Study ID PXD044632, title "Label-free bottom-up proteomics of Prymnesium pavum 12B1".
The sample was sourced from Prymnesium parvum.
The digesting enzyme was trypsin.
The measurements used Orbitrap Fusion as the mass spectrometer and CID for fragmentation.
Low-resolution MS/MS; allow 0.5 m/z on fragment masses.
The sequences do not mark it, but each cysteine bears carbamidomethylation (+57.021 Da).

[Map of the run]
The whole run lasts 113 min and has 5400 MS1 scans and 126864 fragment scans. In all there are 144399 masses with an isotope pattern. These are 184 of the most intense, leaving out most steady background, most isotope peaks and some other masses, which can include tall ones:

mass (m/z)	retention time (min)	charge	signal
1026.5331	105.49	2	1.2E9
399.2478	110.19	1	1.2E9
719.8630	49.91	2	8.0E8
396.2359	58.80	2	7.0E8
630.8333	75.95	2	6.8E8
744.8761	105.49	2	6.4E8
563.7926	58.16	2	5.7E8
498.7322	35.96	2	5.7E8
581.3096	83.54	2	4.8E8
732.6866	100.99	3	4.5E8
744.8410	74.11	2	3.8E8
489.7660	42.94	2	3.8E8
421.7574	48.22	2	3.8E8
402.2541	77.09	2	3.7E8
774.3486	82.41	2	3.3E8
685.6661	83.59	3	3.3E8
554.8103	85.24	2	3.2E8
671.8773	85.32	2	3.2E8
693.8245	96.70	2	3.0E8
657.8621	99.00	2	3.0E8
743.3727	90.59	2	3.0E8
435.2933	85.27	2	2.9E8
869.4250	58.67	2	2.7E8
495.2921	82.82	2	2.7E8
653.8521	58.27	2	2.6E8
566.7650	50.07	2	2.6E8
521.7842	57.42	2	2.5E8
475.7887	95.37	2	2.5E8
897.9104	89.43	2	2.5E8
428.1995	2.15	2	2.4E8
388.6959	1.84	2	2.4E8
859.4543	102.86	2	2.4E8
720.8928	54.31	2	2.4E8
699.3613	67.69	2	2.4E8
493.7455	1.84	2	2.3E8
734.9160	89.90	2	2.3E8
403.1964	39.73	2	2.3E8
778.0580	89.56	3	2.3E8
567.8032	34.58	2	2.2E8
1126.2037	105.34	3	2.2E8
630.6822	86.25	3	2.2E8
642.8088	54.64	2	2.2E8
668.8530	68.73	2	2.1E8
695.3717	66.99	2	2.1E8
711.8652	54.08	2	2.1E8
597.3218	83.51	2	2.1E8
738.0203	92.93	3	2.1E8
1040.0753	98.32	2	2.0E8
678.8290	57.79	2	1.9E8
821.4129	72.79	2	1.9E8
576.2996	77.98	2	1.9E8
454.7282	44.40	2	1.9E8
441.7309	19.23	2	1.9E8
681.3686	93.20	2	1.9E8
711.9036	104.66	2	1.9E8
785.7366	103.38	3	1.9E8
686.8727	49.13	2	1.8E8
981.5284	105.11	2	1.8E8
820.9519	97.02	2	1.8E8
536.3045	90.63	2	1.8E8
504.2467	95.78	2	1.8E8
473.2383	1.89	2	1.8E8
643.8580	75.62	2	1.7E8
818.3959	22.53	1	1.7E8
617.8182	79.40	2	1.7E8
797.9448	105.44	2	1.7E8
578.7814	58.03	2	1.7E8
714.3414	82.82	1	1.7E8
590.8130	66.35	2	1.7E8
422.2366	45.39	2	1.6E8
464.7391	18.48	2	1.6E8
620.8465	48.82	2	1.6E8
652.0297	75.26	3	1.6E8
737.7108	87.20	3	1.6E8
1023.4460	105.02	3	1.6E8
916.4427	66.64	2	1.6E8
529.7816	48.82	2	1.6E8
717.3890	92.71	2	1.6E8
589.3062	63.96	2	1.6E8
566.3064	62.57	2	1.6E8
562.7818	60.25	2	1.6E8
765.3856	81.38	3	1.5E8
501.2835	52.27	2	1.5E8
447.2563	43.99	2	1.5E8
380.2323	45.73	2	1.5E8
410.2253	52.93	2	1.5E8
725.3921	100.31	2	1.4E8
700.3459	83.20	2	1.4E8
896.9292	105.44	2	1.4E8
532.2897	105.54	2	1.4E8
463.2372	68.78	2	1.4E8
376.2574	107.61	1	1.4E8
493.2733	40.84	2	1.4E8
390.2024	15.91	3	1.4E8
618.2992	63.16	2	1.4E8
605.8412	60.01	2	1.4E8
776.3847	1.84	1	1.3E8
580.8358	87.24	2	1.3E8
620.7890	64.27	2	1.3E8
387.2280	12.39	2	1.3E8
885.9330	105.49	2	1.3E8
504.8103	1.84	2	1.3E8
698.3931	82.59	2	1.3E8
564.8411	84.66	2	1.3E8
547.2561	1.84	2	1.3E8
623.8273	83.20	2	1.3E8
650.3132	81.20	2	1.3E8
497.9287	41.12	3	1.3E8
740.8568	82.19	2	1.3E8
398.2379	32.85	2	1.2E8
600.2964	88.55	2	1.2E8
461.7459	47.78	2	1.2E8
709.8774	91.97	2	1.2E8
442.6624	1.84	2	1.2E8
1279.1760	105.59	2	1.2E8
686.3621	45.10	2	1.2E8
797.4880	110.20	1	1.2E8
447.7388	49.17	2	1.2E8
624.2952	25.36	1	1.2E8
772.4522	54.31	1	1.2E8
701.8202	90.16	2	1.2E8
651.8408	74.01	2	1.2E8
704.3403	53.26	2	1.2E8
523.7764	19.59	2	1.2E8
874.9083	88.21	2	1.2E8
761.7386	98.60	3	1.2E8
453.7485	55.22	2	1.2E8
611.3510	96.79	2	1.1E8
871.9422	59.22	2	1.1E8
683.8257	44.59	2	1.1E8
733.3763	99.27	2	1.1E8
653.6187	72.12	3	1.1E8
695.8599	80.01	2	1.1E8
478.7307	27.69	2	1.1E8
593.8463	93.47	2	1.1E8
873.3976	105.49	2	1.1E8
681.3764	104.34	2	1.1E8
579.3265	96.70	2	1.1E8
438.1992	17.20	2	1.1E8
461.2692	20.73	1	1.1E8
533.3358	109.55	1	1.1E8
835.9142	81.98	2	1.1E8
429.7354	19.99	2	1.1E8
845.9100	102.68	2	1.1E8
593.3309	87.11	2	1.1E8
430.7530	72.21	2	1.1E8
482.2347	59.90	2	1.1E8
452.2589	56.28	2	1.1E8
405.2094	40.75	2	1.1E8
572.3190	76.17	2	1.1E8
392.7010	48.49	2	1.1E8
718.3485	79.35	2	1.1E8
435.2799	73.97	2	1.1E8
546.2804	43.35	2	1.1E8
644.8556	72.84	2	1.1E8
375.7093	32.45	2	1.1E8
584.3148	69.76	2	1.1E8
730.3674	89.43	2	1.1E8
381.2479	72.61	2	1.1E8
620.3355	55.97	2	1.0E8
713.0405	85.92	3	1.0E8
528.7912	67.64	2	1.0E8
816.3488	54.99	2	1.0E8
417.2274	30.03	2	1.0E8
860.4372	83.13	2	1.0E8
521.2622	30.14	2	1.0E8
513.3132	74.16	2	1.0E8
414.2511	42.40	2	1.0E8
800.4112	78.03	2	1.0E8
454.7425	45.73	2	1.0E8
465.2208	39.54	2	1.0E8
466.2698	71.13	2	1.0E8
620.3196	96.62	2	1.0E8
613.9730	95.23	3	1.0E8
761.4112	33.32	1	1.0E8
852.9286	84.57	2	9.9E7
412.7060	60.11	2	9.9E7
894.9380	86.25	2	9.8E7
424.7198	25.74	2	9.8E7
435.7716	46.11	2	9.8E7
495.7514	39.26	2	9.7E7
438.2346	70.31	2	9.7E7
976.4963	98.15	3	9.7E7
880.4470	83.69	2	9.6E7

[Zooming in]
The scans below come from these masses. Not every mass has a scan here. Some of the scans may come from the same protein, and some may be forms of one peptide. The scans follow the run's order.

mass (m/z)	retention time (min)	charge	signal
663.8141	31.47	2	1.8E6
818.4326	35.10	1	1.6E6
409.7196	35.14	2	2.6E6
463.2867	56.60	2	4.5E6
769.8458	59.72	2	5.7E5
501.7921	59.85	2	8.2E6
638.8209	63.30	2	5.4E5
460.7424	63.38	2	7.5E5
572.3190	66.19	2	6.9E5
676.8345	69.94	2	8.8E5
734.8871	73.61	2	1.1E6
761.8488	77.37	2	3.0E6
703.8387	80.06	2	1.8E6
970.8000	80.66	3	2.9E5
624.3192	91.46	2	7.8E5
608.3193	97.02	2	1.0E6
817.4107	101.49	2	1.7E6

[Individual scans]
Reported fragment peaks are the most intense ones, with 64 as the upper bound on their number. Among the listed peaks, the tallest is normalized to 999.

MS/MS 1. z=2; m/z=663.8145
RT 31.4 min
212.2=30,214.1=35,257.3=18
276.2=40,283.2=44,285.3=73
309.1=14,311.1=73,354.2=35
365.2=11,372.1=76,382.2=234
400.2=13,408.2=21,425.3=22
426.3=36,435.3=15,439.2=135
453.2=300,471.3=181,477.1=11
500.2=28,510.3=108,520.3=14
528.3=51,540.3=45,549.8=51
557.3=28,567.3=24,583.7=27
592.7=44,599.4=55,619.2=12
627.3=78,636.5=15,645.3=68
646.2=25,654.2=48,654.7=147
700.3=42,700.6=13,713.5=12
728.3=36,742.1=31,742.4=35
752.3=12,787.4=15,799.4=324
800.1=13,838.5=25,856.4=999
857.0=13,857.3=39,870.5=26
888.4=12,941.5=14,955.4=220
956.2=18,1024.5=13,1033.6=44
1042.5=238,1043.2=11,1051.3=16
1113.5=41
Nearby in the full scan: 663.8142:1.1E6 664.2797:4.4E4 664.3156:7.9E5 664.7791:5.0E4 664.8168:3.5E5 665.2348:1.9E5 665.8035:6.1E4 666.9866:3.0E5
Putative peptide: AAAASVGGDSTYTR
Assignment confidence: 0.99
Competing matches: none
Protein: Plant heme peroxidase family profile domain-containing protein (AB1Y20_004497, A0AB34IWK7)
Peak identities:
y2	276.2
y3	439.2
y4	540.3
y5	627.3
y6	742.4
y7	799.4
y8	856.4
y9	955.4
y10	1042.5
y11	1113.5
b3	214.1
b4	285.3
b5	372.1
b6	471.3
b7	528.3
b9	700.3
b11	888.4
y8-H2O	838.5
b5-H2O	354.2
b6-H2O	453.2
b7-H2O	510.3
b8-H2O	567.3
b11-H2O	870.5
b12-H2O	1033.6
precursor-H2O²⁺	654.7

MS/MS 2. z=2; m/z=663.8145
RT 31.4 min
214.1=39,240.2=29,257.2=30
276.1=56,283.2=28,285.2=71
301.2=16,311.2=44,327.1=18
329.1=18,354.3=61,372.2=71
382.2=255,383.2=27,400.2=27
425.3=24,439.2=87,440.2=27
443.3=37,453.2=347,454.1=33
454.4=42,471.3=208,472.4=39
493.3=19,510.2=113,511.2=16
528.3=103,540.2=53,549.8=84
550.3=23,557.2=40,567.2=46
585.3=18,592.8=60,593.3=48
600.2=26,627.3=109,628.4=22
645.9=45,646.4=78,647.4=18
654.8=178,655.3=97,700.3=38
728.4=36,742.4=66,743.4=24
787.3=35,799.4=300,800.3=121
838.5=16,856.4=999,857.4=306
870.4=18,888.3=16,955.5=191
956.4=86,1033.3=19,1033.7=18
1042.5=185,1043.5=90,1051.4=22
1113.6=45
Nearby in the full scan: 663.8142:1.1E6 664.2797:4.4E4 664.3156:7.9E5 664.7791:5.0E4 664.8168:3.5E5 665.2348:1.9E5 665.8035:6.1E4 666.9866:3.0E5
Same precursor as scan 1 and at about the same time. Recurring here: scan 1's y4, y5, y6, y7, y8, y9, y10 and y11.
Putative peptide: AAAASVGGDSTYTR
Assignment confidence: 0.99
Competing matches: none
Protein: Plant heme peroxidase family profile domain-containing protein (AB1Y20_004497, A0AB34IWK7)
Peak identities:
y2	276.1
y3	439.2
y4	540.2
y5	627.3
y6	742.4
y7	799.4
y7²⁺	400.2
y8	856.4
y9	955.5
y10	1042.5
y11	1113.6
y12²⁺	592.8
b3	214.1
b4	285.2
b5	372.2
b6	471.3
b7	528.3
b8	585.3
b9	700.3
b10	787.3
b12	1051.4
b5-H2O	354.3
b6-H2O	453.2
b7-H2O	510.2
b8-H2O	567.2
a4	257.2
a6	443.3
precursor-H2O²⁺	654.8
y3 13C	440.2
b6-H2O 13C	454.1
b6 13C	472.4
y6 13C	743.4
y7 13C	800.3
y8 13C	857.4
y9 13C	956.4
y10 13C	1043.5

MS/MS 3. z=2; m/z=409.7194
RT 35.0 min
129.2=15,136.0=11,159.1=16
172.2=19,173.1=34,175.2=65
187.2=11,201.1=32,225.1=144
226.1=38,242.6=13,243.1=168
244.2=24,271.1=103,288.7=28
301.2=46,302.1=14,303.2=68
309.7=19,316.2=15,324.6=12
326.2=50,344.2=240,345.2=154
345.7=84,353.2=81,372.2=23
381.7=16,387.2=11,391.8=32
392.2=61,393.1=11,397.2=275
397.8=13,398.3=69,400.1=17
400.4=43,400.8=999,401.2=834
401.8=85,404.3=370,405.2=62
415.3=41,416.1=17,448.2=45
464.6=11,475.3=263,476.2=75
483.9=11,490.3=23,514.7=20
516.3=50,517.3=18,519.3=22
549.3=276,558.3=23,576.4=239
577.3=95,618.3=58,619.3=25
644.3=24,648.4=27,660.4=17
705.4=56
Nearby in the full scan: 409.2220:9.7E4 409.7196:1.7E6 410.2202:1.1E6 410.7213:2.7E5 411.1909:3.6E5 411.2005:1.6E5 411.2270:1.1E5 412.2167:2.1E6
Putative peptide: (+42.01)-SLTATQR
Assignment confidence: 0.99
Competing matches: none
Protein: Dynactin subunit 6 (AB1Y20_013688, A0AB34IHC6)
Peak identities:
y1	175.2
y2	303.2
y3	404.3
y4	475.3
y5	576.4
y5²⁺	288.7
b2	243.1
b3	344.2
b4	415.3
b5	516.3
b6	644.3
y5-H2O	558.3
b2-H2O	225.1
b3-H2O	326.2
b4-H2O	397.2
precursor-H2O²⁺	400.8
y3 13C	405.2
y4 13C	476.2
b5 13C	517.3
y5 13C	577.3

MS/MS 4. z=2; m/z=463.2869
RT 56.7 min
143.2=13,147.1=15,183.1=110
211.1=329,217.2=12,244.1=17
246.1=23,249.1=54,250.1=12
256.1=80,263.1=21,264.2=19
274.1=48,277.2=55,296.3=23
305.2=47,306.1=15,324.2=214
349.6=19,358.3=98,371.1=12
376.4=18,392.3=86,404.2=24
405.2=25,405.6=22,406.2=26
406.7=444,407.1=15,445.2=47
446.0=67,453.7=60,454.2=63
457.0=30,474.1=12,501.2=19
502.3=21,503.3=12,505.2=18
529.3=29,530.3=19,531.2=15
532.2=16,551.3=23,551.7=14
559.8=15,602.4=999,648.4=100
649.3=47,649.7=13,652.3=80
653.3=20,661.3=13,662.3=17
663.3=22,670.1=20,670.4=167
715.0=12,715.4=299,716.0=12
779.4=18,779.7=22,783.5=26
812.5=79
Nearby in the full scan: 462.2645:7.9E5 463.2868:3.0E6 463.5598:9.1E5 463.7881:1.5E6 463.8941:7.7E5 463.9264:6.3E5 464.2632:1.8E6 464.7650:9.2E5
Putative peptide: LPIPTTGVK
Assignment confidence: 0.99
Competing matches: none
Protein: Dynactin subunit 6 (AB1Y20_013688, A0AB34IHC6)
Peak identities:
y2	246.1
y4	404.2
y6	602.4
y7	715.4
y7²⁺	358.3
y8	812.5
y8²⁺	406.7
b2	211.1
b3	324.2
a2	183.1
a3	296.3
a7	652.3

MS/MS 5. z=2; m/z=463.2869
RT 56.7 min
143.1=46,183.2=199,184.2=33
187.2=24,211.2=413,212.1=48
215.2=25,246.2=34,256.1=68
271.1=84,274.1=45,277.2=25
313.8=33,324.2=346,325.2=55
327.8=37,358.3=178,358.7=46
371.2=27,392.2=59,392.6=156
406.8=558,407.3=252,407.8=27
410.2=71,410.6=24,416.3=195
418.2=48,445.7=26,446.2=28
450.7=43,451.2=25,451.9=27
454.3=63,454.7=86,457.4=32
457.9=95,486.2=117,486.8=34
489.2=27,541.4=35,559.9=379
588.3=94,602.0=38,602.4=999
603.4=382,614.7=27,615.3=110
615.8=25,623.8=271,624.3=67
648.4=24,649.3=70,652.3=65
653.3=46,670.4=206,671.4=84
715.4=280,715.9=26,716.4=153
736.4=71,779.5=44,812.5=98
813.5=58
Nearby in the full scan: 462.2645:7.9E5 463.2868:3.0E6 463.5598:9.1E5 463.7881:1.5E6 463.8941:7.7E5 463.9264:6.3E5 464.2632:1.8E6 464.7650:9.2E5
The same precursor as scan 4 and at about the same time. Shared peaks include that scan's b2, b3, y2, y6, y7, y7²⁺, y8 and y8²⁺.
Putative peptide: LPIPTTGVK
Assignment confidence: 0.99
Competing matches: none
Protein: Dynactin subunit 6 (AB1Y20_013688, A0AB34IHC6)
Peak identities:
y2	246.2
y6	602.4
y7	715.4
y7²⁺	358.3
y8	812.5
y8²⁺	406.8
b2	211.2
b3	324.2
b8	779.5
a2	183.2
y6 13C	603.4
y8 13C	813.5

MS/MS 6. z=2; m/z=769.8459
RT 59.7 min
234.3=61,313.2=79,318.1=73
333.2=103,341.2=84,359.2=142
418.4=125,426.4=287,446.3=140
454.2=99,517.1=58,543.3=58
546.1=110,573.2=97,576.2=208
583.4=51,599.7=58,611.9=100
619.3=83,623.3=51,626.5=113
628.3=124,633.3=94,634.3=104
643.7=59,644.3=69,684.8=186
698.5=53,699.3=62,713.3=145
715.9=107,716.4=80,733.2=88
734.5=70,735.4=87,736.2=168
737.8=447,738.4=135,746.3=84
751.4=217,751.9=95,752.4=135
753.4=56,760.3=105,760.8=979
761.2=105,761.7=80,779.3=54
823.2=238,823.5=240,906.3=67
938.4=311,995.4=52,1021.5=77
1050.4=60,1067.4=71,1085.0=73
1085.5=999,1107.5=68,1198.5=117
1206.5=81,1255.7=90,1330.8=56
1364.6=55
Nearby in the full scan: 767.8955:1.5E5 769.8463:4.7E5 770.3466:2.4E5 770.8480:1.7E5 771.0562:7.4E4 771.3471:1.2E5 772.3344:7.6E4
Putative peptide: LGLGIM(+15.99)DSCGTNER
Assignment confidence: 0.99
Competing matches: none
Protein: Dynactin subunit 6 (AB1Y20_013688, A0AB34IHC6)
Peak identities:
y3	418.4
y5	576.2
y6	736.2
y7	823.5
y8	938.4
y9	1085.5
y9²⁺	543.3
y10	1198.5
y10²⁺	599.7
y11	1255.7
y11²⁺	628.3
y12²⁺	684.8
y13²⁺	713.3
b4	341.2
b5	454.2
b7	716.4
b13	1364.6
y9-H2O	1067.4
b6-H2O	583.4
b7-H2O	698.5
a4	313.2
a5	426.4
a6	573.2
precursor-H2O²⁺	760.8

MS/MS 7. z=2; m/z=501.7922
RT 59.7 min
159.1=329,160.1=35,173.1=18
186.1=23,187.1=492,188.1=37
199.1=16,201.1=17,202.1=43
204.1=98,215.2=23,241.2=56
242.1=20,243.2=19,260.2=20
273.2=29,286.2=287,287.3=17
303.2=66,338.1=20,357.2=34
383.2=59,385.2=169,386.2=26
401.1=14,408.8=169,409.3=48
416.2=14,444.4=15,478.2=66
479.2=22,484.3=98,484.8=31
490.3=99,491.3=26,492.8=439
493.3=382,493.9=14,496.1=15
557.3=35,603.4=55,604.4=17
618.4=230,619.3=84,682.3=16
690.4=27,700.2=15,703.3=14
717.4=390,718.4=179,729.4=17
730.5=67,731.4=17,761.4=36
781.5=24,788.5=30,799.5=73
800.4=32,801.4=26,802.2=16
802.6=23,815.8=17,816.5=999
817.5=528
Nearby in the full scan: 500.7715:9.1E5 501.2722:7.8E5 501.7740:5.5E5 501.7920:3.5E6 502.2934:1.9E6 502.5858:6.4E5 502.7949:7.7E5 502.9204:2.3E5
Putative peptide: SVVVDSIVGK
Assignment confidence: 0.99
Competing matches: none
Protein: Dynactin subunit 6 (AB1Y20_013688, A0AB34IHC6)
Peak identities:
y2	204.1
y3	303.2
y6	618.4
y7	717.4
y8	816.5
y8²⁺	408.8
b2	187.1
b3	286.2
b4	385.2
y2-H2O	186.1
b8-H2O	781.5
a2	159.1
a4	357.2
precursor-H2O²⁺	492.8
b4 13C	386.2
y6 13C	619.3
y7 13C	718.4
y8 13C	817.5

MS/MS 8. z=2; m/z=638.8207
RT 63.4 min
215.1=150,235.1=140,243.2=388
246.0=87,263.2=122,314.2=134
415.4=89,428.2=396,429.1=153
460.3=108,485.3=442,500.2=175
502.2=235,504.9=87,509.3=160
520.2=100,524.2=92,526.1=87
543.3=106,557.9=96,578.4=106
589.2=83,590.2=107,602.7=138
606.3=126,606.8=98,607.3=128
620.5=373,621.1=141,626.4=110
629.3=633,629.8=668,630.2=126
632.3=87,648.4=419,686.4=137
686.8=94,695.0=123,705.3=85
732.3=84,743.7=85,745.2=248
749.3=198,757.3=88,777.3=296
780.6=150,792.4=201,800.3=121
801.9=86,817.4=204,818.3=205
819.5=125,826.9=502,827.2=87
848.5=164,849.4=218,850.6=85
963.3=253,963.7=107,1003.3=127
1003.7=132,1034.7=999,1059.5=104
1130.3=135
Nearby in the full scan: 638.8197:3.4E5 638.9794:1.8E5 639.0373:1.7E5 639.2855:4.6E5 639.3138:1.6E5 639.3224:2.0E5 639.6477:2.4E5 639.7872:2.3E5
Putative peptide: LEADAEYGPLAK
Assignment confidence: 0.99
Competing matches: none
Protein: Calponin-homology (CH) domain-containing protein (AB1Y20_010814, A0AB34ISG1)
Peak identities:
y4	428.2
y5	485.3
y6	648.4
y7	777.3
y8	848.5
y9	963.3
y10	1034.7
b2	243.2
b3	314.2
b5	500.2
b6	629.3
b7	792.4
b8	849.4
b10	1059.5
b11	1130.3
a2	215.1
precursor-H2O²⁺	629.8
b8 13C	850.6

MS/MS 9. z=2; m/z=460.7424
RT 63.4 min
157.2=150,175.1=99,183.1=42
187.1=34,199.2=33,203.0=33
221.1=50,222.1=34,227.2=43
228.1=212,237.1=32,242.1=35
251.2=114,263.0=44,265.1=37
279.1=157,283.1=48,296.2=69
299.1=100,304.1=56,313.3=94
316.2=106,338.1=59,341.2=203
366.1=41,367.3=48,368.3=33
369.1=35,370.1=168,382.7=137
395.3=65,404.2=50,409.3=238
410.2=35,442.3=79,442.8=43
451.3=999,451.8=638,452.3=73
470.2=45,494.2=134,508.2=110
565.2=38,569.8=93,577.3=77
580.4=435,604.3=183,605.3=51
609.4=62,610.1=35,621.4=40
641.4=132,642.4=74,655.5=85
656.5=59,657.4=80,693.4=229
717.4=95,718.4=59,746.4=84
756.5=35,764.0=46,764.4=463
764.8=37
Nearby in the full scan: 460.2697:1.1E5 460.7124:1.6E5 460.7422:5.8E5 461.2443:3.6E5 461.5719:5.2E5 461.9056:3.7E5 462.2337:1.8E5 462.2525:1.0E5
Putative peptide: GVALEFER
Assignment confidence: 0.99
Competing matches: none
Protein: Calponin-homology (CH) domain-containing protein (AB1Y20_010814, A0AB34ISG1)
Peak identities:
y1	175.1
y2	304.1
y3	451.3
y4	580.4
y5	693.4
y6	764.4
y6²⁺	382.7
b2	157.2
b3	228.1
b4	341.2
b7	746.4
a5	442.3
precursor-H2O²⁺	451.8

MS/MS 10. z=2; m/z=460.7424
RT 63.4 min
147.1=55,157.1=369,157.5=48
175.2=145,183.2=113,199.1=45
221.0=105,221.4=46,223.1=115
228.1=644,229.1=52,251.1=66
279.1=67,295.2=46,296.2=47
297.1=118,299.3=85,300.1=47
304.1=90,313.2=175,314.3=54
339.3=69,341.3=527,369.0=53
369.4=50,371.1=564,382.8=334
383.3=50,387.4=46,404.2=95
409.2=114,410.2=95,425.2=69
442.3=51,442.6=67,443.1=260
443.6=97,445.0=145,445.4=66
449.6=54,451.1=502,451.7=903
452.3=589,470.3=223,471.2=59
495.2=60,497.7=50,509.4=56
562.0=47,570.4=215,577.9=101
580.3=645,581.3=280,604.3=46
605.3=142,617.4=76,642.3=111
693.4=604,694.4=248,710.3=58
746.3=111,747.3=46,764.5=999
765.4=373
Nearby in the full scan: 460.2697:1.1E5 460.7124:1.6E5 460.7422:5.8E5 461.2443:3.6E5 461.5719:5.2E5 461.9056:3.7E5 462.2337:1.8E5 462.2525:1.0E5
The same precursor as scan 9 and at about the same time. The peaks in common include scan 9's b3, b4, y1, y2, y4, y5, y6 and y6²⁺.
Putative peptide: GVALEFER
Assignment confidence: 0.99
Competing matches: none
Protein: Calponin-homology (CH) domain-containing protein (AB1Y20_010814, A0AB34ISG1)
Peak identities:
y1	175.2
y2	304.1
y4	580.3
y5	693.4
y6	764.5
y6²⁺	382.8
b2	157.1
b3	228.1
b4	341.3
b5	470.3
b6	617.4
a5	442.3
precursor-H2O²⁺	451.7
b5 13C	471.2
y4 13C	581.3
y5 13C	694.4
y6 13C	765.4

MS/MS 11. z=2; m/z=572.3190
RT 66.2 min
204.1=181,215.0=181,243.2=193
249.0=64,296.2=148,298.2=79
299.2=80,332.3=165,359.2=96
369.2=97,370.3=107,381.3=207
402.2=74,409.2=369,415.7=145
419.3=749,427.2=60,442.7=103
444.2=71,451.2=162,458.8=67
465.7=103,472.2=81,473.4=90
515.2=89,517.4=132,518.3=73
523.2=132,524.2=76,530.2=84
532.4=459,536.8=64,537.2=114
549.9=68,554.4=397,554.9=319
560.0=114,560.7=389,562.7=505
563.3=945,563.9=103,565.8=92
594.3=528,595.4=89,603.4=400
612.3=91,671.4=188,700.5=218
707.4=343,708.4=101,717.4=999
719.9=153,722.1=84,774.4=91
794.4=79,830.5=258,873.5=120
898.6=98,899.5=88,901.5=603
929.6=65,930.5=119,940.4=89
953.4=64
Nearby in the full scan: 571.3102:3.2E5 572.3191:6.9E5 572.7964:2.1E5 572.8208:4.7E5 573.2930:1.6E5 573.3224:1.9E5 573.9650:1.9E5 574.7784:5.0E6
Putative peptide: EIALNALSQGK
Assignment confidence: 0.99
Competing matches: none
Protein: Calponin-homology (CH) domain-containing protein (AB1Y20_010814, A0AB34ISG1)
Peak identities:
y2	204.1
y3	332.3
y4	419.3
y5	532.4
y6	603.4
y7	717.4
y7²⁺	359.2
y8	830.5
y9	901.5
b2	243.2
b4	427.2
b6	612.3
b9	940.4
y4-NH3	402.2
b3-H2O	296.2
b4-H2O	409.2
b5-H2O	523.2
b6-H2O	594.3
b8-H2O	794.4
precursor-H2O²⁺	563.3

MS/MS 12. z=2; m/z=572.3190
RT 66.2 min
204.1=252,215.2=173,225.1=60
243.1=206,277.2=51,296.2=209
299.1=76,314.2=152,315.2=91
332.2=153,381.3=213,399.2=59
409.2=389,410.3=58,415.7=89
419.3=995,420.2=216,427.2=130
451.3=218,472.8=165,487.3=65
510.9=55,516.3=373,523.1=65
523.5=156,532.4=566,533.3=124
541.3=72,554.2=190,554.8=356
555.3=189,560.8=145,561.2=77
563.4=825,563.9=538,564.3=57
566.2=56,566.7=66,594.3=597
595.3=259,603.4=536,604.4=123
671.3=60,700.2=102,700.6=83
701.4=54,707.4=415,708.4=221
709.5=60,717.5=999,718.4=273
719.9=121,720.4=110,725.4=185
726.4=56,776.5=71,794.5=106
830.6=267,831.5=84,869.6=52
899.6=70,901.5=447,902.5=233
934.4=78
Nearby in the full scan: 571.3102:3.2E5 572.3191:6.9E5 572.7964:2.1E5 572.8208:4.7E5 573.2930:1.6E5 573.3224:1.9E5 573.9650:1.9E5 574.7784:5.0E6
The same precursor as scan 11 and at about the same time. Shared peaks include that scan's y2, y3, y4, y5, y6, y7, y8 and y9.
Putative peptide: EIALNALSQGK
Assignment confidence: 0.99
Competing matches: none
Protein: Calponin-homology (CH) domain-containing protein (AB1Y20_010814, A0AB34ISG1)
Peak identities:
y2	204.1
y3	332.2
y4	419.3
y5	532.4
y6	603.4
y7	717.5
y8	830.6
y8²⁺	415.7
y9	901.5
y9²⁺	451.3
b2	243.1
b3	314.2
b4	427.2
b5	541.3
b7	725.4
b2-H2O	225.1
b3-H2O	296.2
b4-H2O	409.2
b6-H2O	594.3
b8-H2O	794.5
a2	215.2
a4	399.2
precursor-H2O²⁺	563.4
y4 13C	420.2
y5 13C	533.3
y6 13C	604.4
y7 13C	718.4
b7 13C	726.4
y8 13C	831.5
y9 13C	902.5

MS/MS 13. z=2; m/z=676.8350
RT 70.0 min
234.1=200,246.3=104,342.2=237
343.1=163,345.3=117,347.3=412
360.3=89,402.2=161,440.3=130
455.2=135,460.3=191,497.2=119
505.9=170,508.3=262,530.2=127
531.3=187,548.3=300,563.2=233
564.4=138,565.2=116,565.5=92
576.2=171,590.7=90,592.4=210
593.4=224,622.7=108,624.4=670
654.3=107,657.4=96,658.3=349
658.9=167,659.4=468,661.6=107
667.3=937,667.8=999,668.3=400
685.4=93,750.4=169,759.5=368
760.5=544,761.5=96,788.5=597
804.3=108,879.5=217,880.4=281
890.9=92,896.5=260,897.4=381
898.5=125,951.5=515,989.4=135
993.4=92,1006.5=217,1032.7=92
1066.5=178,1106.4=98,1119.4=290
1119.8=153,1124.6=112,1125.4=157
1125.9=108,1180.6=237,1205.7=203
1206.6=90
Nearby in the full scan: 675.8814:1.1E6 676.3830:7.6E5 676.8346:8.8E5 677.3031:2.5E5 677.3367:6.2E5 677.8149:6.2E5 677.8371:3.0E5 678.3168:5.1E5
Putative peptide: ATNDYEQALLSK
Assignment confidence: 0.99
Competing matches: none
Protein: Calponin-homology (CH) domain-containing protein (AB1Y20_010814, A0AB34ISG1)
Peak identities:
y2	234.1
y3	347.3
y4	460.3
y5	531.3
y6	659.4
y7	788.5
y8	951.5
y9	1066.5
y10	1180.6
b4	402.2
b5	565.2
b9	1006.5
b10	1119.4
b5-NH3	548.3
b7-H2O	804.3
b9-NH3	989.4
precursor-H2O²⁺	667.8

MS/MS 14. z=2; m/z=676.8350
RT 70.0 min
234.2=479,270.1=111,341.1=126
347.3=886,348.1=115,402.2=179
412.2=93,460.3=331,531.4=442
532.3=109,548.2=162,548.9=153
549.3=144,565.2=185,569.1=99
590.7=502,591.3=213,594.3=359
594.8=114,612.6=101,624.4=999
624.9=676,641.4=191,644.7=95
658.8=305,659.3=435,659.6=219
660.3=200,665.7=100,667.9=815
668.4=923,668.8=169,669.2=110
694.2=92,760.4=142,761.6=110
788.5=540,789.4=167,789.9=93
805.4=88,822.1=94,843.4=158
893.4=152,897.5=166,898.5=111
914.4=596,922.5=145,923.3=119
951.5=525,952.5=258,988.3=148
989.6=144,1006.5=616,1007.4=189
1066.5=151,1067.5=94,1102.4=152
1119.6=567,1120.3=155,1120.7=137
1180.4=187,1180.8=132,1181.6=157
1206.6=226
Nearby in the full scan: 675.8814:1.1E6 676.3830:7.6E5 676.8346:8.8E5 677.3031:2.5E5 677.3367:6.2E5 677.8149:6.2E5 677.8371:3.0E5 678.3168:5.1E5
The same precursor as scan 13 and at about the same time. Shared peaks include scan 13's y2, y3, y4, y5, y6, y7, y8 and y9.
Putative peptide: ATNDYEQALLSK
Assignment confidence: 0.99
Competing matches: none
Protein: Calponin-homology (CH) domain-containing protein (AB1Y20_010814, A0AB34ISG1)
Peak identities:
y2	234.2
y3	347.3
y4	460.3
y5	531.4
y6	659.3
y7	788.5
y8	951.5
y9	1066.5
y10²⁺	590.7
b4	402.2
b5	565.2
b6	694.2
b8	893.4
b9	1006.5
b10	1119.6
b11	1206.6
b3-NH3	270.1
b5-NH3	548.2
b7-NH3	805.4
b10-NH3	1102.4
y6-H2O or y11²⁺	641.4
precursor-H2O²⁺	667.9
y5 13C	532.3
y7 13C	789.4
y8 13C	952.5
b9 13C	1007.4
y9 13C	1067.5

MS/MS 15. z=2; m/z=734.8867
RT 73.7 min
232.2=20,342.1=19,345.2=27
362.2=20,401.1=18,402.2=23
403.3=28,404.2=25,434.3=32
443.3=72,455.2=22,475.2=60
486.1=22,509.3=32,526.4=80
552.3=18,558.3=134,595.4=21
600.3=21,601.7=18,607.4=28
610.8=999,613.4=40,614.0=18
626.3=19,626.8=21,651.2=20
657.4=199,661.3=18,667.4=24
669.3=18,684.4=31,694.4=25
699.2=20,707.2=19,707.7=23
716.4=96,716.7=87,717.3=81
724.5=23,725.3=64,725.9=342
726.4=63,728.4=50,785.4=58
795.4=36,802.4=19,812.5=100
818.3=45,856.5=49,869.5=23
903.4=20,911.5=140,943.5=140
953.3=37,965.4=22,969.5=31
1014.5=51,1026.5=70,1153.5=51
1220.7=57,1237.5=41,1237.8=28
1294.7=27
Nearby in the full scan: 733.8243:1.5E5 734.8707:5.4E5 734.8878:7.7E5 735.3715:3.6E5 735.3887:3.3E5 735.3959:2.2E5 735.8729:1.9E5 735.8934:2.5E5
Putative peptide: VIESALQAVDPNGR
Assignment confidence: 0.99
Competing matches: none
Protein: Arginase (AB1Y20_014035, A0AB34IHE9)
Peak identities:
y2	232.2
y4	443.3
y5	558.3
y6	657.4
y7	728.4
y8	856.5
y9	969.5
b6	613.4
b8	812.5
b9	911.5
b10	1026.5
b12	1237.5
b13	1294.7
b6-H2O	595.4
b7-NH3	724.5
b8-NH3	795.4
b12-NH3	1220.7
precursor-H2O²⁺	725.9

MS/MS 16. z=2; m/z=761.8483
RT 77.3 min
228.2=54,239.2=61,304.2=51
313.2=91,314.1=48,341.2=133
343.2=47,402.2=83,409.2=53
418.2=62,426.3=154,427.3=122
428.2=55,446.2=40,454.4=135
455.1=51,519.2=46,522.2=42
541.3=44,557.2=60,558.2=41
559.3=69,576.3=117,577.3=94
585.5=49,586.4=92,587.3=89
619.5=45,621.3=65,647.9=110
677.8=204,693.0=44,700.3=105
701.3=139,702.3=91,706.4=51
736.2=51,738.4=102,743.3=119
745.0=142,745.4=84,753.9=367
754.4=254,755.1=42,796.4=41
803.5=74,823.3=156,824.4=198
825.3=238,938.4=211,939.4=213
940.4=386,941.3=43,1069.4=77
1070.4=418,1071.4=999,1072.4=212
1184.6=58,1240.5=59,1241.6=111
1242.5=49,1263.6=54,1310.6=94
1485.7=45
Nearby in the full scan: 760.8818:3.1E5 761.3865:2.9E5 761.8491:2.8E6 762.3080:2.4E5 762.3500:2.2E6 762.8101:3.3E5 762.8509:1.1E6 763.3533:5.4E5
Relative to scan 6, this peptide measures about 16.00 Da lighter. Recurring here: scan 6's b4, b5, y3, y5, y6, y7 and y8. Moved by the same mass: that scan's b7 to 700.3, y9 to 1069.4.
Putative peptide: LGLGIMDSCGTNER
Assignment confidence: 0.90
Competing matches: none
Protein: Dynactin subunit 6 (AB1Y20_013688, A0AB34IHC6)
Peak identities:
y2	304.2
y3	418.2
y4	519.2
y5	576.3
y6	736.2
y7	823.3
y8	938.4
y9	1069.4
b4	341.2
b5	454.4
b6	585.5
b7	700.3
y5-NH3	559.3
a4	313.2
a5	426.3

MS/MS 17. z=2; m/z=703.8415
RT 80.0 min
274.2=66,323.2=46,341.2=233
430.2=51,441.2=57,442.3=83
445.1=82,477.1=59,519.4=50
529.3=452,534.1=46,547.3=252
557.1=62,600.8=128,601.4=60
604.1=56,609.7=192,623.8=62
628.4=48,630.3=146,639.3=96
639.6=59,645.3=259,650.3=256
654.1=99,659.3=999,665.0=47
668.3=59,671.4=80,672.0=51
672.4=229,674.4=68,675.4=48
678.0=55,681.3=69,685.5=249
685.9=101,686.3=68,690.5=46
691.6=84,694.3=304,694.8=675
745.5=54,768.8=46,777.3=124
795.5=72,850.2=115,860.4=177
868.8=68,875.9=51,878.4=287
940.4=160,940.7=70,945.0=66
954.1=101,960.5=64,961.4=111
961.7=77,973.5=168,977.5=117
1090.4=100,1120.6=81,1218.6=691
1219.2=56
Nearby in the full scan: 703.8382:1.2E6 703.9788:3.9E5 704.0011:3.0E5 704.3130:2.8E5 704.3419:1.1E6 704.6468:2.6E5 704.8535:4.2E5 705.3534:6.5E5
Putative peptide: GAASFLDDTPDKVA
Assignment confidence: 0.99
Competing matches: none
Protein: Plant heme peroxidase family profile domain-containing protein (AB1Y20_004497, A0AB34IWK7)
Peak identities:
y5	529.3
y6	630.3
y7	745.5
y9	973.5
y10	1120.6
b6	547.3
b8	777.3
b9	878.4
b11	1090.4
b12	1218.6
b13²⁺	659.3
a6	519.4
y8 or b9-H2O	860.4
precursor-H2O²⁺	694.8

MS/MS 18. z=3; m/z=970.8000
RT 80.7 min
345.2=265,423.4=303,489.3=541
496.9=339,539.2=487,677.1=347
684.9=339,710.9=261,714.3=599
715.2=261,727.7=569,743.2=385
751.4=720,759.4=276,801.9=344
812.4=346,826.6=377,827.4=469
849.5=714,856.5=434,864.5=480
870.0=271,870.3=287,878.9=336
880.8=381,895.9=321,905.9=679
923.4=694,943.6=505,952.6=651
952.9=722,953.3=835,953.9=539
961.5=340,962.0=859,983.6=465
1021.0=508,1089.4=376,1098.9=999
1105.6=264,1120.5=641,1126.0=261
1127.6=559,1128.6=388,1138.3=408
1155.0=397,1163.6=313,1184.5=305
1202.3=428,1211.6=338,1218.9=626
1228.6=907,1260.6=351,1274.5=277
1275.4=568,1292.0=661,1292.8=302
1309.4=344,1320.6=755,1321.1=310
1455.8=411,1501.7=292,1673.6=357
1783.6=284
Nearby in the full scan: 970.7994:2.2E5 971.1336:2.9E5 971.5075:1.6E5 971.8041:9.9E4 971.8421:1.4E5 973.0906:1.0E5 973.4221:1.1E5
Putative peptide: AAQGGAEEGVLSTHTPGQVDNSAMIGSGLR
Assignment confidence: 0.90
Competing matches: none
Protein: Arginase (AB1Y20_014035, A0AB34IHE9)
Peak identities:
y3	345.2
y5	489.3
y11	1120.5
y15	1501.7
y15²⁺	751.4
y16²⁺	801.9
y20²⁺	1021.0
y22²⁺	1098.9
y23²⁺	1163.6
y26²⁺	1292.0
y27²⁺	1320.6
b8	714.3
b10	870.3
b11	983.6
b19²⁺	895.9
b20²⁺	953.3
b23²⁺	1089.4
b24²⁺	1155.0
b25²⁺	1211.6
b27-H2O²⁺	1274.5
b8 13C	715.2

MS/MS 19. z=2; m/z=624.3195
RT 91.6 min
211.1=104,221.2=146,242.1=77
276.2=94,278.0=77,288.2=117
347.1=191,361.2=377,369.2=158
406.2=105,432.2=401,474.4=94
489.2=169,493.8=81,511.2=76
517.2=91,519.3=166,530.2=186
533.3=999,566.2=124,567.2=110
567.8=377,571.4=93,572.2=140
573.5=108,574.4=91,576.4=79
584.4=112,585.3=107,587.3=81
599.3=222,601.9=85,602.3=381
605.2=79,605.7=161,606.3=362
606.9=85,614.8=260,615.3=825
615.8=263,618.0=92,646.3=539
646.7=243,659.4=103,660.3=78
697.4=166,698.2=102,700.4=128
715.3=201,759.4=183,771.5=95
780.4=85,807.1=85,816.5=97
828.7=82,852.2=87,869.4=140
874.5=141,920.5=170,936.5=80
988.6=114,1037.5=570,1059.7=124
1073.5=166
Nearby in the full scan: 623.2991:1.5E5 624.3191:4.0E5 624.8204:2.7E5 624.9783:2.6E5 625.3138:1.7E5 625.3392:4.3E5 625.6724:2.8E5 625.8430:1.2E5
Putative peptide: STANDLLTAWR
Assignment confidence: 0.99
Competing matches: none
Protein: Calponin-homology (CH) domain-containing protein (AB1Y20_010814, A0AB34ISG1)
Peak identities:
y2	361.2
y3	432.2
y4	533.3
y5	646.3
y6	759.4
y7	874.5
y8	988.6
y9	1059.7
y9²⁺	530.2
b5	489.2
b6	602.3
b7	715.3
b8	816.5
b10	1073.5
b3-H2O	242.1
b7-H2O	697.4
b9-H2O	869.4
precursor-H2O²⁺	615.3

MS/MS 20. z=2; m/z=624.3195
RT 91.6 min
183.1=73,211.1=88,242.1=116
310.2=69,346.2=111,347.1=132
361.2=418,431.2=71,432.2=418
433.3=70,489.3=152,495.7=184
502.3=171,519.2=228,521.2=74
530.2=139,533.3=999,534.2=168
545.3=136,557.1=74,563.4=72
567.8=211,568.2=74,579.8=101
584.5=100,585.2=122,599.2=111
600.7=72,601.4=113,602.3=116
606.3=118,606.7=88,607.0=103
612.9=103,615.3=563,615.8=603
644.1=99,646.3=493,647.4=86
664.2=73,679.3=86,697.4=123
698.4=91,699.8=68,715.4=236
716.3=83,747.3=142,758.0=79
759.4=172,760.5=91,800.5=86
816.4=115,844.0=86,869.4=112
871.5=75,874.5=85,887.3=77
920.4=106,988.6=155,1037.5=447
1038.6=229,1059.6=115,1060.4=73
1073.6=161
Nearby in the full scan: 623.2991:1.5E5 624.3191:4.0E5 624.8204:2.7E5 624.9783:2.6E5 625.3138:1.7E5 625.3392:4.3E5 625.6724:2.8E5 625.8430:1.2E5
Same precursor as scan 19 and at about the same time. The peaks in common include scan 19's y2, y3, y4, y5, y6, y7, y8 and y9.
Putative peptide: STANDLLTAWR
Assignment confidence: 0.99
Competing matches: none
Protein: Calponin-homology (CH) domain-containing protein (AB1Y20_010814, A0AB34ISG1)
Peak identities:
y2	361.2
y3	432.2
y4	533.3
y5	646.3
y6	759.4
y7	874.5
y8	988.6
y9	1059.6
b5	489.3
b6	602.3
b7	715.4
b8	816.4
b9	887.3
b10	1073.6
y9-H2O²⁺	521.2
b3-H2O	242.1
b6-NH3	585.2
b7-H2O	697.4
b9-H2O	869.4
a4	346.2
precursor-H2O²⁺	615.8
y3 13C	433.3
y4 13C	534.2
y5 13C	647.4
b7 13C	716.3
y6 13C	760.5

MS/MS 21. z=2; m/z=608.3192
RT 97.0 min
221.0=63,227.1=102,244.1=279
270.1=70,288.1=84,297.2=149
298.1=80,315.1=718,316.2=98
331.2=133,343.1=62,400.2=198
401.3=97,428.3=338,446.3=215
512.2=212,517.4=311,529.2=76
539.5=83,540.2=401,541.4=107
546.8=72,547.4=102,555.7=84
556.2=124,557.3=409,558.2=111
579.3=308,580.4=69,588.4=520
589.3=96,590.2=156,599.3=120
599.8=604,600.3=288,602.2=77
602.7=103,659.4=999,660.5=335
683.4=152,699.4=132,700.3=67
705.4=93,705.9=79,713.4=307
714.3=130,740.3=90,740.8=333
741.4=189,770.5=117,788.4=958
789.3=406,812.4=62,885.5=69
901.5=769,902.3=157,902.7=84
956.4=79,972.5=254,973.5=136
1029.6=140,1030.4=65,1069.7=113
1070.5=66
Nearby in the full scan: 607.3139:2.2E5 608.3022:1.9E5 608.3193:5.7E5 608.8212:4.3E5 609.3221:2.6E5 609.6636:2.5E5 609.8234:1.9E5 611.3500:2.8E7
Putative peptide: WGALEAAADALK
Assignment confidence: 0.99
Competing matches: none
Protein: Calponin-homology (CH) domain-containing protein (AB1Y20_010814, A0AB34ISG1)
Peak identities:
y3	331.2
y4	446.3
y5	517.4
y6	588.4
y7	659.4
y8	788.4
y9	901.5
y10	972.5
y11	1029.6
b2	244.1
b3	315.1
b4	428.3
b5	557.3
b7	699.4
b9	885.5
b10	956.4
b11	1069.7
b3-H2O	297.2
a4	400.2
a5	529.2
precursor-H2O²⁺	599.8
b5 13C	558.2
y6 13C	589.3
y7 13C	660.5
b7 13C	700.3
y8 13C	789.3
y10 13C	973.5
b11 13C	1070.5

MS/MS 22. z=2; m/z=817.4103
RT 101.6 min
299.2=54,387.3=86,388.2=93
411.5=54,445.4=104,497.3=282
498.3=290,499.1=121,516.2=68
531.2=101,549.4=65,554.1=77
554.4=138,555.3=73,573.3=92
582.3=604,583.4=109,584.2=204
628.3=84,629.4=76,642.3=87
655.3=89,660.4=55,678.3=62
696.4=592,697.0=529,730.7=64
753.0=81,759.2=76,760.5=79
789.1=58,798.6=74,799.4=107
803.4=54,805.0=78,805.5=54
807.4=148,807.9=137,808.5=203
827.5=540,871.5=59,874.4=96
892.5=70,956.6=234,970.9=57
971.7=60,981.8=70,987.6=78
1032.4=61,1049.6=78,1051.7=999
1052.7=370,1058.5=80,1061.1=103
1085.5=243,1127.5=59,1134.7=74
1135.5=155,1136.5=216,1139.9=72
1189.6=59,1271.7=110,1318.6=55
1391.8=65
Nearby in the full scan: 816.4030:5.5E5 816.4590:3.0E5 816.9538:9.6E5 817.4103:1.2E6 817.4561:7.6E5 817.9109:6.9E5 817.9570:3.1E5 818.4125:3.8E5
Putative peptide: AGFSWEEPTLAGLQK
Assignment confidence: 0.99
Competing matches: none
Protein: Plant heme peroxidase family profile domain-containing protein (AB1Y20_004497, A0AB34IWK7)
Peak identities:
y3	388.2
y4	445.4
y5	516.2
y8	827.5
y9	956.6
y10	1085.5
y11	1271.7
b5	549.4
b6	678.3
b7	807.4
b11	1189.6
y5-H2O	498.3
b5-H2O	531.2
b6-H2O	660.4
b9-H2O	987.6
precursor-H2O²⁺	808.5
y5-H2O 13C	499.1

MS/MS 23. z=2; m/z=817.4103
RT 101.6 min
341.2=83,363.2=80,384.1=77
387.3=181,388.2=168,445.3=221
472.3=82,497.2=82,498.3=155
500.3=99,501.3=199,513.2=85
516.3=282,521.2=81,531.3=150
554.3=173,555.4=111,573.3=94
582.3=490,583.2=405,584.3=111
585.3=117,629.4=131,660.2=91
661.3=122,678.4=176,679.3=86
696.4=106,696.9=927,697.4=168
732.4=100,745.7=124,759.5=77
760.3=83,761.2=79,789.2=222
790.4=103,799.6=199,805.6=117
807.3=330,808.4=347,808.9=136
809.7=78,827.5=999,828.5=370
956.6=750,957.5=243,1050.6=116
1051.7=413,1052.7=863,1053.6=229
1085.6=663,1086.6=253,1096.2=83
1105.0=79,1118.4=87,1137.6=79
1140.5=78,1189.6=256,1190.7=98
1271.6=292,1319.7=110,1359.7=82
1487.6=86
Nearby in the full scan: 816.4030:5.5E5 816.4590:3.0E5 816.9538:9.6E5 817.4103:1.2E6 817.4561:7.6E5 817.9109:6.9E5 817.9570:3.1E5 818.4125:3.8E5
Same precursor as scan 22 and at about the same time. Recurring here: scan 22's b11, y3, y4, y5, y8, y9, y10 and y11.
Putative peptide: AGFSWEEPTLAGLQK
Assignment confidence: 0.99
Competing matches: none
Protein: Plant heme peroxidase family profile domain-containing protein (AB1Y20_004497, A0AB34IWK7)
Peak identities:
y3	388.2
y4	445.3
y5	516.3
y6	629.4
y8	827.5
y9	956.6
y10	1085.6
y11	1271.6
b4	363.2
b6	678.4
b7	807.3
b11	1189.6
b13	1359.7
b14	1487.6
y5-H2O	498.3
b5-H2O	531.3
b6-H2O	660.2
a5	521.2
precursor-H2O²⁺	808.4
b6 13C	679.3
y8 13C	828.5
y9 13C	957.5
y10 13C	1086.6
b11 13C	1190.7

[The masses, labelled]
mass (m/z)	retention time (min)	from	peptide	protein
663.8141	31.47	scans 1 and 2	AAAASVGGDSTYTR	Plant heme peroxidase family profile domain-containing protein (A0AB34IWK7)
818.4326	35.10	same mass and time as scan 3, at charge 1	(+42.01)-SLTATQR	Dynactin subunit 6 (A0AB34IHC6)
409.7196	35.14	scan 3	(+42.01)-SLTATQR	Dynactin subunit 6 (A0AB34IHC6)
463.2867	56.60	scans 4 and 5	LPIPTTGVK	Dynactin subunit 6 (A0AB34IHC6)
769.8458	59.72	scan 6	LGLGIM(+15.99)DSCGTNER	Dynactin subunit 6 (A0AB34IHC6)
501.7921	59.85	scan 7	SVVVDSIVGK	Dynactin subunit 6 (A0AB34IHC6)
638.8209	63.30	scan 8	LEADAEYGPLAK	Calponin-homology (CH) domain-containing protein (A0AB34ISG1)
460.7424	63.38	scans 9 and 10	GVALEFER	Calponin-homology (CH) domain-containing protein (A0AB34ISG1)
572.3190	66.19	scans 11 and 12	EIALNALSQGK	Calponin-homology (CH) domain-containing protein (A0AB34ISG1)
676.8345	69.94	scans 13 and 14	ATNDYEQALLSK	Calponin-homology (CH) domain-containing protein (A0AB34ISG1)
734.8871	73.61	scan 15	VIESALQAVDPNGR	Arginase (A0AB34IHE9)
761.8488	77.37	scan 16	LGLGIMDSCGTNER	Dynactin subunit 6 (A0AB34IHC6)
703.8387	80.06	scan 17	GAASFLDDTPDKVA	Plant heme peroxidase family profile domain-containing protein (A0AB34IWK7)
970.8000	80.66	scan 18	AAQGGAEEGVLSTHTPGQVDNSAMIGSGLR	Arginase (A0AB34IHE9)
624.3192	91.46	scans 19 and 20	STANDLLTAWR	Calponin-homology (CH) domain-containing protein (A0AB34ISG1)
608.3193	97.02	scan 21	WGALEAAADALK	Calponin-homology (CH) domain-containing protein (A0AB34ISG1)
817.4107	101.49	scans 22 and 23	AGFSWEEPTLAGLQK	Plant heme peroxidase family profile domain-containing protein (A0AB34IWK7)

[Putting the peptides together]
- Scans 1, 2, 17, 22 and 23: 3 peptides of Plant heme peroxidase family profile domain-containing protein (AB1Y20_004497, A0AB34IWK7). These scans cover residues 189-203, 253-266 and 366-379 of its 379 residues.
- Scans 3, 4, 5, 6, 7 and 16: 4 peptides of Dynactin subunit 6 (AB1Y20_013688, A0AB34IHC6). These scans cover residues 2-8, 41-63 and 120-129 of its 279 residues.
- Scans 8, 9, 10, 11, 12, 13, 14, 19, 20 and 21: 6 peptides of Calponin-homology (CH) domain-containing protein (AB1Y20_010814, A0AB34ISG1). These scans cover residues 560-571, 695-706, 881-888, 950-961, 1058-1068 and 1504-1514 of its 1544 residues.
- Scans 15 and 18: 2 peptides of Arginase (AB1Y20_014035, A0AB34IHE9). These scans cover residues 158-187 and 321-334 of its 433 residues.